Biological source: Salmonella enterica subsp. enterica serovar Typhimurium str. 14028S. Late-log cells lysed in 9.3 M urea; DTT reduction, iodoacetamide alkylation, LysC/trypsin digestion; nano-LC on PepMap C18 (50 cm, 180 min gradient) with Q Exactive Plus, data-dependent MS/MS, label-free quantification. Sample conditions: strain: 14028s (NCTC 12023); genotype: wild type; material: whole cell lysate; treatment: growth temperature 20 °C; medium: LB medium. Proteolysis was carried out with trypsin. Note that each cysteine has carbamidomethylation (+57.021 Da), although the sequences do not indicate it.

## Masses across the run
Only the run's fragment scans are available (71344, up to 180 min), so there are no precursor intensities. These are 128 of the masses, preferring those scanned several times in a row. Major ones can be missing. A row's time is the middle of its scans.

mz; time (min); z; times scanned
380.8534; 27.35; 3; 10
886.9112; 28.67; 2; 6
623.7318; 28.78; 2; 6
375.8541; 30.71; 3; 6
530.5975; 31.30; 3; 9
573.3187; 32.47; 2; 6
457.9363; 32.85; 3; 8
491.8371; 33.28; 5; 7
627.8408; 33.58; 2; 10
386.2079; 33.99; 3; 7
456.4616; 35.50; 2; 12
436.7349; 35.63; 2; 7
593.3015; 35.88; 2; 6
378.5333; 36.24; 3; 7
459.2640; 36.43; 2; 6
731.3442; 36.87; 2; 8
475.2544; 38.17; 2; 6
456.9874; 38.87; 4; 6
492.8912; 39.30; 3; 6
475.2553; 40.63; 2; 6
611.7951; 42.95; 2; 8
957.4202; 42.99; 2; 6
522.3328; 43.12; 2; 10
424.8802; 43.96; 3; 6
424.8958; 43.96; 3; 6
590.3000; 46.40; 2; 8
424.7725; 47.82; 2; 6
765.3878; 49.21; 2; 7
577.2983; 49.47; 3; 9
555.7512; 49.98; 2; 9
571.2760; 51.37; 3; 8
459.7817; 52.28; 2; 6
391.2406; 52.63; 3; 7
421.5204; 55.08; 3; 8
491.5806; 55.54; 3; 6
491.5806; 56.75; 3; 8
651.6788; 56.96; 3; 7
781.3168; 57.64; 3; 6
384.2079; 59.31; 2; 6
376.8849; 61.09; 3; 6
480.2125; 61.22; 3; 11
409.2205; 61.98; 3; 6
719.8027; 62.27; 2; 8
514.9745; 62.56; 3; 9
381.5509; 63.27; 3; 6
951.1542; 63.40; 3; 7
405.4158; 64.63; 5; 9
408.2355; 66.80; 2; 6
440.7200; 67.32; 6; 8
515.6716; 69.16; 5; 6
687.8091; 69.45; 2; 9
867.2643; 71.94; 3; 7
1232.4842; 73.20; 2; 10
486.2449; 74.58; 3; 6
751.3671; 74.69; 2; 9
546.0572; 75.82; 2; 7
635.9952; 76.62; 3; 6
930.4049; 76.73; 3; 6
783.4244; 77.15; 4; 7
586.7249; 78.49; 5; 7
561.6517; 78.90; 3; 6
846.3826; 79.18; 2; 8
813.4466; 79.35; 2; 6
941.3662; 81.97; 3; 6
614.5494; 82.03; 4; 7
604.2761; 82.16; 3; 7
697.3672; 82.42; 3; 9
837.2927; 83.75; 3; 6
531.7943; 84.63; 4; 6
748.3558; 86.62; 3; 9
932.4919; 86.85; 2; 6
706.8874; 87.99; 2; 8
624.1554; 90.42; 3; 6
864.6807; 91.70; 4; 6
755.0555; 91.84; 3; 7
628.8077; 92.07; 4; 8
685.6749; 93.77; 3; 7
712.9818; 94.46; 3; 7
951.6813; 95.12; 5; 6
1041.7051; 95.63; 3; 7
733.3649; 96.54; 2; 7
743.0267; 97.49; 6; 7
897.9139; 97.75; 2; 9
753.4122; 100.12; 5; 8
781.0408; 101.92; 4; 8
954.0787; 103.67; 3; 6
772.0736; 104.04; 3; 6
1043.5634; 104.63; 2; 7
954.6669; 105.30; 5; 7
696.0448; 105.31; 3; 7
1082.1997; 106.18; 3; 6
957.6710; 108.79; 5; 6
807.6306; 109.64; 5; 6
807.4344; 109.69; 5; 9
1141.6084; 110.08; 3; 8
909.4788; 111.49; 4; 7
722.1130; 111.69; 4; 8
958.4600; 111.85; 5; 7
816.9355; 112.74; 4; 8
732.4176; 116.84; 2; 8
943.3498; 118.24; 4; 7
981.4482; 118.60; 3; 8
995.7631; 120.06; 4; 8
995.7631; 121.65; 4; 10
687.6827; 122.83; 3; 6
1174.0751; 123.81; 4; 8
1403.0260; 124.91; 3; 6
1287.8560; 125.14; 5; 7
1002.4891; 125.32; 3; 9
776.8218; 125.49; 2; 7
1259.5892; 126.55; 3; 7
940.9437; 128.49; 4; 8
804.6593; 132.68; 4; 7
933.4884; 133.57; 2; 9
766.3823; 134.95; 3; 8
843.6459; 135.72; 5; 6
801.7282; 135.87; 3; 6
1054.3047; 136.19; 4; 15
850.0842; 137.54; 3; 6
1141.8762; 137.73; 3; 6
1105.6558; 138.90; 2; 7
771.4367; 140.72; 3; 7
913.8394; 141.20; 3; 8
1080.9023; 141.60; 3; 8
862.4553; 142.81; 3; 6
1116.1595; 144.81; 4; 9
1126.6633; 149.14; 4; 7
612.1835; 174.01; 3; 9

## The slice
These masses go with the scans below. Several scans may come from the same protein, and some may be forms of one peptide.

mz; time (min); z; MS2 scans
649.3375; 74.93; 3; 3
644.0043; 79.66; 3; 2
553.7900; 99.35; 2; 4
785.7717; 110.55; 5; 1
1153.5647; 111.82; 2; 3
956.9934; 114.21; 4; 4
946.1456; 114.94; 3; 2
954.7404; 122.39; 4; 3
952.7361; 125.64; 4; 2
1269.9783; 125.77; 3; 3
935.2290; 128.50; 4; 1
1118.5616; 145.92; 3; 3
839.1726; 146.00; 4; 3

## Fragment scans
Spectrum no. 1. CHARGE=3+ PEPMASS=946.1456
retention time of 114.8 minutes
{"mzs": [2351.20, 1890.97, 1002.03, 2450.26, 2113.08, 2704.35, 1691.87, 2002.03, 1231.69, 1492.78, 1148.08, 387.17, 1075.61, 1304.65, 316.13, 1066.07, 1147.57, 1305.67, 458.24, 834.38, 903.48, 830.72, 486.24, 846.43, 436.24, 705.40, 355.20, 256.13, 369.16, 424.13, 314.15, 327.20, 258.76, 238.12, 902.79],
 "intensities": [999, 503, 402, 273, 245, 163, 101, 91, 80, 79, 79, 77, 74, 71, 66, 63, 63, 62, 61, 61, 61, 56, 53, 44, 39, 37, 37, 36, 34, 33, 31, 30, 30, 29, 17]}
Suggested sequence: MPSAVGYQPTLAEEMGVLQERITSTK
Match confidence: very likely
From: ATP synthase subunit beta (atpD, Q7CPE2)
Ion assignments: 238.12: int PSA-H2O, 256.13: int PSA, 316.13: b3, 355.20: int PSAV, 369.16: b4-H2O, 387.17: b4, 436.24: y4, 458.24: a5, 486.24: b5, 834.38: b8, 846.43: y15++, 1002.03: y18++, 1066.07: y19++, 1075.61: y9, 1147.57: y20++, 1231.69: y11, 1304.65: y24++, 1691.87: y15, 2113.08: y19-H2O, 2351.20: y21, 2450.26: y22

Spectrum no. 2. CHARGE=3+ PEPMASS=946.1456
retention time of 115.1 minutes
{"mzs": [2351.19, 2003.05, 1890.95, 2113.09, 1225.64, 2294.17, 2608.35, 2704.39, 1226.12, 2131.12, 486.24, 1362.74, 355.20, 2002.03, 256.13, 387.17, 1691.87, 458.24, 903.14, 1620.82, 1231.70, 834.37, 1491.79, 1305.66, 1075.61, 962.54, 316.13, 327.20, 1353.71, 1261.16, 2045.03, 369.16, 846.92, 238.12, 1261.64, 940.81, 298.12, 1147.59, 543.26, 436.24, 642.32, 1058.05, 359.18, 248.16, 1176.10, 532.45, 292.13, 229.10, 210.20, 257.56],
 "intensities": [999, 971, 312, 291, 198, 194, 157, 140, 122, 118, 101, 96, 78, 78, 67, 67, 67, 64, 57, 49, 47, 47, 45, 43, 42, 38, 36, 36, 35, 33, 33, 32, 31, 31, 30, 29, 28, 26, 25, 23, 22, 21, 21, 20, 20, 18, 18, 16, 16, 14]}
The same precursor as scan 1 and at about the same time. Recurring here: scan 1's b5, b8, y4, y9, y11, y15, y20++ and y21.
Suggested sequence: MPSAVGYQPTLAEEMGVLQERITSTK
Match confidence: near certain
From: ATP synthase subunit beta (atpD, Q7CPE2)
Ion assignments: 229.10: b2, 238.12: int PSA-H2O, 248.16: y2, 256.13: int PSA, 292.13: int YQ, 298.12: b3-H2O, 316.13: b3, 355.20: int PSAV, 359.18: a4, 369.16: b4-H2O, 387.17: b4, 436.24: y4, 458.24: a5, 486.24: b5, 543.26: b6, 834.37: b8, 962.54: y8, 1075.61: y9, 1147.59: y20++, 1176.10: y21++, 1225.64: y22++, 1231.70: y11, 1261.16: y23++, 1362.74: y12, 1491.79: y13, 1620.82: y14, 1691.87: y15, 2003.05: y18, 2113.09: y19-H2O, 2131.12: y19, 2294.17: y20, 2351.19: y21, 2608.35: y24

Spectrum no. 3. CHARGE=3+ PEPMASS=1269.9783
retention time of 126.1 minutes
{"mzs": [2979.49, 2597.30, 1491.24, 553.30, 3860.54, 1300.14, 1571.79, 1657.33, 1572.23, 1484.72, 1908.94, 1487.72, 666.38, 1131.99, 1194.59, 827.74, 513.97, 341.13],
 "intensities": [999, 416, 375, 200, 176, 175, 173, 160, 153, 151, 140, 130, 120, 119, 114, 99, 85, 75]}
Suggested sequence: (-17.03)-QIASLGIYPAVDPLDSTSRQLDPLVVGQEHYDTAR
Match confidence: toss-up
From: ATP synthase subunit beta (atpD, Q7CPE2), if the peptide is right
Ion assignments: 553.30: b6, 666.38: b7, 2597.30: y23, 2979.49: y27

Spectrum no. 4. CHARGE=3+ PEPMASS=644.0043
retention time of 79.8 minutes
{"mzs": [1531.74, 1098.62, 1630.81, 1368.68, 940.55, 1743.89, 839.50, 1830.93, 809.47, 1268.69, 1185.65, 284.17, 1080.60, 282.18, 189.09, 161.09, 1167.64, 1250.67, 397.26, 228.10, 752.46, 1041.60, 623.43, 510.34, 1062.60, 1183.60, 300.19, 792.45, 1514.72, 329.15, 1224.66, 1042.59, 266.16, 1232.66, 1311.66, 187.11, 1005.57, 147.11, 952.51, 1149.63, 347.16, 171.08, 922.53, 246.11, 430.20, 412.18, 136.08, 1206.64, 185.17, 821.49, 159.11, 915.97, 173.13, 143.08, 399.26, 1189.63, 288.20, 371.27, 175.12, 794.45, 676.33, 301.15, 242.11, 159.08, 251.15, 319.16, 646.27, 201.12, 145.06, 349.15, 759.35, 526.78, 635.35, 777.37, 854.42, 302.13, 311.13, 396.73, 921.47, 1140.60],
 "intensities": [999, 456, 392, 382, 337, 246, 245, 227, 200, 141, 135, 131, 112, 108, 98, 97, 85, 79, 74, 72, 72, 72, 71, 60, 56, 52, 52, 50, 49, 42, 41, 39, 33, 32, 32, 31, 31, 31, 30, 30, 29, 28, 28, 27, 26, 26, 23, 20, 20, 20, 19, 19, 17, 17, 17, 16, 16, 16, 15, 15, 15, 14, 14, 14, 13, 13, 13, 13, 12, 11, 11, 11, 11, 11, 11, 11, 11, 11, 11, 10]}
Suggested sequence: VSLVYGQMNEPPGNRLR
Match confidence: near certain
From: ATP synthase subunit beta (atpD, Q7CPE2)
Ion assignments: 136.08: imm. Y, 159.11: a2, 173.13: int SL-CO, 175.12: y1, 187.11: b2, 201.12: int SL, 282.18: b3-H2O, 288.20: y2, 300.19: b3, 349.15: int YGQ, 371.27: a4, 396.73: y7-NH3++, 399.26: b4, 526.78: y9++, 676.33: y12-NH3++, 792.45: y7-NH3, 809.47: y7, 915.97: y16++, 1183.60: y10, 1311.66: y11, 1368.68: y12, 1514.72: y13-NH3, 1531.74: y13, 1630.81: y14, 1743.89: y15, 1830.93: y16

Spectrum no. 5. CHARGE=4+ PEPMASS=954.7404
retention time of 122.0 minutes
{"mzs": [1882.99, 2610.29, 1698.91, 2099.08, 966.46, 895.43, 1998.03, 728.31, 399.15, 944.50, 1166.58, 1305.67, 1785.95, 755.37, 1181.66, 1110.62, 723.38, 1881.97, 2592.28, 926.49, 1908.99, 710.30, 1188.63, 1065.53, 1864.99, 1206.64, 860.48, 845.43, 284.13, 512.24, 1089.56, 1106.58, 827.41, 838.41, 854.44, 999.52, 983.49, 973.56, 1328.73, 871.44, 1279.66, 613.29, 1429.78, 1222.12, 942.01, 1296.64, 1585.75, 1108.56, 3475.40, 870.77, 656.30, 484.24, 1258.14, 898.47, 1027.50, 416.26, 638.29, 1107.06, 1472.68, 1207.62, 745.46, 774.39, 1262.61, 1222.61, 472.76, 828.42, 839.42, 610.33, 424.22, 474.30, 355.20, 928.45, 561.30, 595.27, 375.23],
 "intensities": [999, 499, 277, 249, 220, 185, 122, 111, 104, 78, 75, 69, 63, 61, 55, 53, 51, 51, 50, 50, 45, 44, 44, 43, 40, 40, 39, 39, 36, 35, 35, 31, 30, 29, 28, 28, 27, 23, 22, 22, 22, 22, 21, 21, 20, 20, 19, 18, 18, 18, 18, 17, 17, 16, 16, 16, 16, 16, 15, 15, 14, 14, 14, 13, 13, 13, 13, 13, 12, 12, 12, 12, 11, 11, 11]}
Suggested sequence: TGSITSVQAVYVPADDLTDPSPATTFAHLDATVVLSR
Match confidence: near certain
From: ATP synthase subunit beta (atpD, Q7CPE2)
Ion assignments: 284.13: int PAD, 375.23: y3, 399.15: int PADD, 474.30: y4, 512.24: int PADDL, 745.46: y7, 774.39: b8, 838.41: y24+++, 845.43: b9, 860.48: y8, 870.77: y25+++, 926.49: b10-H2O, 942.01: y18++, 944.50: b10, 973.56: y9, 999.52: y19++, 1089.56: b11-H2O, 1106.58: y21++, 1110.62: y10, 1181.66: y11, 1188.63: b12-H2O, 1206.64: b12, 1296.64: y25-H2O++, 1305.67: y25++, 1328.73: y12, 1429.78: y13, 1698.91: y16, 1785.95: y17, 1864.99: y18-H2O, 1882.99: y18, 1998.03: y19, 2099.08: y20, 2592.28: y25-H2O, 2610.29: y25

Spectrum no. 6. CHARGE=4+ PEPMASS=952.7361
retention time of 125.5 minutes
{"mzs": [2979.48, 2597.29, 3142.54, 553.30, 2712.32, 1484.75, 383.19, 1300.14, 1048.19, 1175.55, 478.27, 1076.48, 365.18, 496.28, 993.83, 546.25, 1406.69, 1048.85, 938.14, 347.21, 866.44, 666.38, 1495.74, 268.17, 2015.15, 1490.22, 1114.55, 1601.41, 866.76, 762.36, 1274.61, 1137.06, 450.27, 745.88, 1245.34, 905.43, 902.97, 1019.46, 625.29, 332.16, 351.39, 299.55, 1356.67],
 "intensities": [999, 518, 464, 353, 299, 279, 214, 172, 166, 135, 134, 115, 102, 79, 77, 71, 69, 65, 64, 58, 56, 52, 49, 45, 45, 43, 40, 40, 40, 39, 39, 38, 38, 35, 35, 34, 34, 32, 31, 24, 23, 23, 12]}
Suggested sequence: (-17.03)-QIASLGIYPAVDPLDSTSRQLDPLVVGQEHYDTAR
Match confidence: very likely
From: ATP synthase subunit beta (atpD, Q7CPE2)
Ion assignments: 268.17: a3, 332.16: int YPA, 347.21: y3, 365.18: b4-H2O, 383.19: b4, 478.27: b5-H2O, 496.28: b5, 553.30: b6, 625.29: y5, 666.38: b7, 762.36: y6, 866.44: y23+++, 993.83: y27+++, 1019.46: y8, 1048.19: y28+++, 1076.48: y9, 1175.55: y10, 1274.61: y11, 1356.67: y24++, 1484.75: y13, 1490.22: y27++, 2597.29: y23, 2712.32: y24, 2979.48: y27, 3142.54: y28

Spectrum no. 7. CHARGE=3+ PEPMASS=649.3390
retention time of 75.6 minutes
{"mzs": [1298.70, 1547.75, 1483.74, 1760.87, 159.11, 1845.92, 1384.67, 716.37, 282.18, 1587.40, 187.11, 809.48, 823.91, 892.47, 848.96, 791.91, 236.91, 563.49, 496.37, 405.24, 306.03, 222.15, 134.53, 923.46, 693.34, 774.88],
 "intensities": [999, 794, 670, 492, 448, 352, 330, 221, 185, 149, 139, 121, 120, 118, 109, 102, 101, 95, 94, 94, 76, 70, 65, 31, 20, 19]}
Relative to scan 4, this peptide measures about 16.00 Da heavier. Recurring here: that scan's b2 and y7. Shifted by that mass: that scan's y12 to 1384.67, y13 to 1547.75.
Suggested sequence: VSLVYGQM(+15.99)NEPPGNRLR
Match confidence: very likely
From: ATP synthase subunit beta (atpD, Q7CPE2)
Ion assignments: 159.11: a2, 187.11: b2, 282.18: b3-H2O, 405.24: y7++, 791.91: y14-CH4SO++, 809.48: y7, 823.91: y14++, 1384.67: y12, 1483.74: y13-CH4SO, 1547.75: y13

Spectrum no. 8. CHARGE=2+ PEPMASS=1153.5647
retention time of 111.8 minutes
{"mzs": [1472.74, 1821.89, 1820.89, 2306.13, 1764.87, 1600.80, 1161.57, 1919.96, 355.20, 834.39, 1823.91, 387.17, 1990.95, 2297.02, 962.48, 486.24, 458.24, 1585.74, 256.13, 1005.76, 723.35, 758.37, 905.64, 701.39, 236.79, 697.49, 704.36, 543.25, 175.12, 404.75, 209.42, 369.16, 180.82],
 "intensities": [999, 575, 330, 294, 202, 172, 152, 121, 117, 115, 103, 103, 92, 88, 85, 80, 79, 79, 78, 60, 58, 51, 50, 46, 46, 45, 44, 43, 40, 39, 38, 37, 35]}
Against scan 1, the neutral mass is about 530.30 Da lighter. Recurring here: that scan's b4, b5 and b8. Shifted by that mass: scan 1's y11 to 701.39 (y6 here), y15 to 1161.57 (y10 here), y21 to 1820.89 (y16 here), y22 to 1919.96 (y17 here).
Suggested sequence: MPSAVGYQPTLAEEMGVLQER
Match confidence: very likely
From: ATP synthase subunit beta (atpD, Q7CPE2)
Ion assignments: 175.12: y1, 256.13: int PSA, 355.20: int PSAV, 369.16: b4-H2O, 387.17: b4, 458.24: a5, 486.24: b5, 701.39: y6, 834.39: b8, 1161.57: y10, 1472.74: y13, 1600.80: y14, 1820.89: y16, 1821.89: y16 iso1, 1919.96: y17, 2306.13: precursor

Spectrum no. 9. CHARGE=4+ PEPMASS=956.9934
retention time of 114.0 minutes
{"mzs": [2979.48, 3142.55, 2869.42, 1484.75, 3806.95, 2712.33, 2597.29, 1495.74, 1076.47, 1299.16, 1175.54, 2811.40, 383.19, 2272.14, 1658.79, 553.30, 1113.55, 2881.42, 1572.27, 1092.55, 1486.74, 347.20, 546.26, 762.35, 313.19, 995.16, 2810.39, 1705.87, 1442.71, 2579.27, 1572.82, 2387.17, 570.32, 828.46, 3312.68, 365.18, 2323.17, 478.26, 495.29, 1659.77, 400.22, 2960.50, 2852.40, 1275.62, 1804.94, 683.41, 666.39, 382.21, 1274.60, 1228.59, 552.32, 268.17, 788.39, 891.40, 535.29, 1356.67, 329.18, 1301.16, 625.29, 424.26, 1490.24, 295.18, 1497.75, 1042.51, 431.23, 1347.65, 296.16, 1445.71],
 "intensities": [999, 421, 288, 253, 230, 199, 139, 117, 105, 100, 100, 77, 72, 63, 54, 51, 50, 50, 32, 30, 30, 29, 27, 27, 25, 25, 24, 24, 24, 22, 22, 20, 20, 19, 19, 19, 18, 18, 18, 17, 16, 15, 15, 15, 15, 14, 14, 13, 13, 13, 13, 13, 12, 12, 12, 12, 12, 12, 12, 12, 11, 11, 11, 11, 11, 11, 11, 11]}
Against scan 6, this peptide measures about 17.03 Da heavier. Recurring here: scan 6's y11, y13, y23, y24, y24++, y27, y27++ and y28. Shifted by that mass: scan 6's b4 to 400.22, b6 to 570.32, b7 to 683.41.
Suggested sequence: QIASLGIYPAVDPLDSTSRQLDPLVVGQEHYDTAR
Match confidence: near certain
From: ATP synthase subunit beta (atpD, Q7CPE2)
Ion assignments: 268.17: int PAV, 295.18: b3-H2O, 296.16: b3-NH3, 313.19: b3, 329.18: int ASLG, 347.20: y3, 382.21: b4-H2O, 383.19: b4-NH3, 400.22: b4, 431.23: int GIYP, 495.29: b5-H2O, 552.32: b6-H2O, 553.30: b6-NH3, 570.32: b6, 625.29: y5, 683.41: b7, 762.35: y6, 828.46: b8-H2O, 891.40: y7, 1076.47: y9, 1175.54: y10, 1274.60: y11, 1299.16: y23++, 1347.65: y24-H2O++, 1356.67: y24++, 1484.75: y13, 1490.24: y27++, 2272.14: y20, 2387.17: y21, 2579.27: y23-H2O, 2597.29: y23, 2712.33: y24, 2811.40: y25, 2979.48: y27, 3142.55: y28

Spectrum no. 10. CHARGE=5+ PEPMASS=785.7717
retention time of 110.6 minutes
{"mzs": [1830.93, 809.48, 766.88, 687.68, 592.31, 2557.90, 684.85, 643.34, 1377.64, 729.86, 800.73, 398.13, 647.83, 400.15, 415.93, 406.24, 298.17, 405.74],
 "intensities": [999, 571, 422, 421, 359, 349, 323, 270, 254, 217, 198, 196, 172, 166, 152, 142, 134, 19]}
Suggested sequence: EGNDFYHEMTDSNVIDKVSLVYGQMNEPPGNRLR
Match confidence: toss-up
From: ATP synthase subunit beta (atpD, Q7CPE2), if the peptide is right
Ion assignments: 398.13: b4-H2O, 592.31: y10++, 647.83: y11-NH3++, 684.85: y12++, 809.48: y7, 1830.93: y16

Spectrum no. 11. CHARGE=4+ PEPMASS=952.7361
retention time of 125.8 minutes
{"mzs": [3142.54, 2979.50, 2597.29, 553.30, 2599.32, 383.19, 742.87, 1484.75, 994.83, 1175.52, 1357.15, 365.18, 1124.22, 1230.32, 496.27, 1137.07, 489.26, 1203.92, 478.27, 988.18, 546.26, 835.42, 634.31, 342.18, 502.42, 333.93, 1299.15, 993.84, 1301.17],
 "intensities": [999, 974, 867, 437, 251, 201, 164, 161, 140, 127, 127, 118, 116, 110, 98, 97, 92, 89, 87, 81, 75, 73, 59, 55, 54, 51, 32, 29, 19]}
The same precursor as scan 6 and at about the same time. Shared peaks include scan 6's b4, b5, b6, y13, y23, y27, y27+++ and y28.
Suggested sequence: (-17.03)-QIASLGIYPAVDPLDSTSRQLDPLVVGQEHYDTAR
Match confidence: toss-up
From: ATP synthase subunit beta (atpD, Q7CPE2), if the peptide is right
Ion assignments: 365.18: b4-H2O, 383.19: b4, 478.27: b5-H2O, 496.27: b5, 553.30: b6, 742.87: y13++, 993.84: y27+++, 1299.15: y23++, 1484.75: y13, 2597.29: y23, 2979.50: y27, 3142.54: y28

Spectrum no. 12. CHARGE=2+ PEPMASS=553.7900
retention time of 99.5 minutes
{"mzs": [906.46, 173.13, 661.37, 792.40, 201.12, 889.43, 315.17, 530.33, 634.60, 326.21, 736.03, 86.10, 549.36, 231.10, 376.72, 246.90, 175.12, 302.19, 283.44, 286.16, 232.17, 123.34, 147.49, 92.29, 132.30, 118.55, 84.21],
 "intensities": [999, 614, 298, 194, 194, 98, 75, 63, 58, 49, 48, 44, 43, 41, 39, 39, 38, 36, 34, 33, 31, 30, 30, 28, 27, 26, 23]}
Suggested sequence: TVNMMELIR
Match confidence: near certain
From: ATP synthase subunit beta (atpD, Q7CPE2)
Ion assignments: 86.10: imm. L/I, 173.13: a2, 175.12: y1, 201.12: b2, 315.17: b3, 530.33: y4, 661.37: y5, 792.40: y6, 889.43: y7-NH3, 906.46: y7

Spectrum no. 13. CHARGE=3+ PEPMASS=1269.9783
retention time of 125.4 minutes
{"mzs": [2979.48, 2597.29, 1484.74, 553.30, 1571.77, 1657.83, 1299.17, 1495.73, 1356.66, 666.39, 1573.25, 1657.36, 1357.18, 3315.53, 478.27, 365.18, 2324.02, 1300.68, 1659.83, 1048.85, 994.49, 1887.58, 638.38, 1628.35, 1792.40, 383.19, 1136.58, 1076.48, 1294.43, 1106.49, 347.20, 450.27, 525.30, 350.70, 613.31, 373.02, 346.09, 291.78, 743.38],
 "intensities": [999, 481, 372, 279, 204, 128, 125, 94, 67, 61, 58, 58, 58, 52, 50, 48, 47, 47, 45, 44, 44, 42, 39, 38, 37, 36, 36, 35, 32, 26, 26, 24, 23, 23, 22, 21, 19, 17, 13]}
The same neutral mass as scan 6, at another charge and at about the same time. Shared peaks include scan 6's b6, b7, y3, y9, y13, y23, y24++ and y27.
Suggested sequence: (-17.03)-QIASLGIYPAVDPLDSTSRQLDPLVVGQEHYDTAR
Match confidence: very likely
From: ATP synthase subunit beta (atpD, Q7CPE2)
Ion assignments: 347.20: y3, 365.18: b4-H2O, 383.19: b4, 478.27: b5-H2O, 525.30: a6, 553.30: b6, 638.38: a7, 666.39: b7, 1076.48: y9, 1136.58: y20++, 1299.17: y23++, 1356.66: y24++, 1484.74: y13, 1571.77: y28++, 1792.40: y33++, 2597.29: y23, 2979.48: y27

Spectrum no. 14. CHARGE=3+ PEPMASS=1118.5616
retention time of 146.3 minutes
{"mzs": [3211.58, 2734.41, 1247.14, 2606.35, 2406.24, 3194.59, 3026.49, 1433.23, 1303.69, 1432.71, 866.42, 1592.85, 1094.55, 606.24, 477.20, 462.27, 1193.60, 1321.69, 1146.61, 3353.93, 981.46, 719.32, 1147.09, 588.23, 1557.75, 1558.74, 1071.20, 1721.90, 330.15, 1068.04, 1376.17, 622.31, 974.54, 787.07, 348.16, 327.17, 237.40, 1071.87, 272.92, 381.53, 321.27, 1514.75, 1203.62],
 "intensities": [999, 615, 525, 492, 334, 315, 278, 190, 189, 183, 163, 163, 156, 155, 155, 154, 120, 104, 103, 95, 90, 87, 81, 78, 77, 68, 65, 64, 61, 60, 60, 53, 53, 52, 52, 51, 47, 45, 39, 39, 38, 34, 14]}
Suggested sequence: AAPSYEELSNSQELLETGIKVIDLMCPFAK
Match confidence: near certain
From: ATP synthase subunit beta (atpD, Q7CPE2)
Ion assignments: 327.17: b4, 330.15: int PSY-H2O, 348.16: int PSY, 462.27: y4, 477.20: int PSYE, 606.24: int PSYEE, 622.31: y5, 719.32: int PSYEEL, 866.42: y7, 974.54: y17++, 981.46: y8, 1071.20: y28+++, 1094.55: y9, 1146.61: y20++, 1193.60: y10, 1203.62: y21++, 1247.14: y22++, 1303.69: y23++, 1321.69: y11, 1432.71: y25++, 1557.75: y27++, 1592.85: y14, 1721.90: y15, 2406.24: y21, 2606.35: y23, 3194.59: y28-NH3, 3211.58: y28

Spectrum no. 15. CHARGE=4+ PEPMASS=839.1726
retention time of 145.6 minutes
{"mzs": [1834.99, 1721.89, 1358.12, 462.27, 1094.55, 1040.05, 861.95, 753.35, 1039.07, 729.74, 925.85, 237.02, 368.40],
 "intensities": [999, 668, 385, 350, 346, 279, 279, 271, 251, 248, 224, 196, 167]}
The same neutral mass as scan 14, in a different charge state. The peaks in common include that scan's y4, y9 and y15.
Suggested sequence: AAPSYEELSNSQELLETGIKVIDLMCPFAK
Match confidence: toss-up
From: ATP synthase subunit beta (atpD, Q7CPE2), if the peptide is right
Ion assignments: 462.27: y4, 753.35: y6, 1039.07: y18++, 1094.55: y9, 1721.89: y15, 1834.99: y16

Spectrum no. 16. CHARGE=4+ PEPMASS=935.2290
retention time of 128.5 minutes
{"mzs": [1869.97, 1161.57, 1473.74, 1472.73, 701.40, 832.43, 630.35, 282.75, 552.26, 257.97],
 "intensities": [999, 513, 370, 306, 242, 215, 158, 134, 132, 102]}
Relative to scan 8, the neutral mass is about 1431.77 Da heavier. The peaks in common include scan 8's y6, y10 and y13.
Suggested sequence: YTLAGTEVSALLGRMPSAVGYQPTLAEEMGVLQER
Match confidence: toss-up
From: ATP synthase subunit beta (atpD, Q7CPE2), if the peptide is right
Ion assignments: 701.40: y6, 832.43: y7, 1161.57: y10, 1472.73: y13

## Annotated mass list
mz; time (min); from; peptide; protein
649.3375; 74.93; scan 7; VSLVYGQM(+15.99)NEPPGNRLR; atpD
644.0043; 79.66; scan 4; VSLVYGQMNEPPGNRLR; atpD
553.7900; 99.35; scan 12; TVNMMELIR; atpD
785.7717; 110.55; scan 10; EGNDFYHEMTDSNVIDKVSLVYGQMNEPPGNRLR (uncertain); atpD, if the peptide is right
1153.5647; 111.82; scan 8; MPSAVGYQPTLAEEMGVLQER; atpD
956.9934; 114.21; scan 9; QIASLGIYPAVDPLDSTSRQLDPLVVGQEHYDTAR; atpD
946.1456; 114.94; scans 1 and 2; MPSAVGYQPTLAEEMGVLQERITSTK; atpD
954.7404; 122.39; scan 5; TGSITSVQAVYVPADDLTDPSPATTFAHLDATVVLSR; atpD
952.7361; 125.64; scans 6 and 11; (-17.03)-QIASLGIYPAVDPLDSTSRQLDPLVVGQEHYDTAR; atpD
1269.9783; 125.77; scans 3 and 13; (-17.03)-QIASLGIYPAVDPLDSTSRQLDPLVVGQEHYDTAR; atpD
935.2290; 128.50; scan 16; YTLAGTEVSALLGRMPSAVGYQPTLAEEMGVLQER (uncertain); atpD, if the peptide is right
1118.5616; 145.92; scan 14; AAPSYEELSNSQELLETGIKVIDLMCPFAK; atpD
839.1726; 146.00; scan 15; AAPSYEELSNSQELLETGIKVIDLMCPFAK (uncertain); atpD, if the peptide is right

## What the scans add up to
- Scans 1, 2, 4, 5, 6, 7, 8, 9, 12, 13 and 14: 7 peptides of ATP synthase subunit beta (atpD, Q7CPE2). These scans cover residues 113-142, 157-165, 203-219 and 262-359 of its 460 residues. Scans 3, 10, 11, 15 and 16 may belong here too.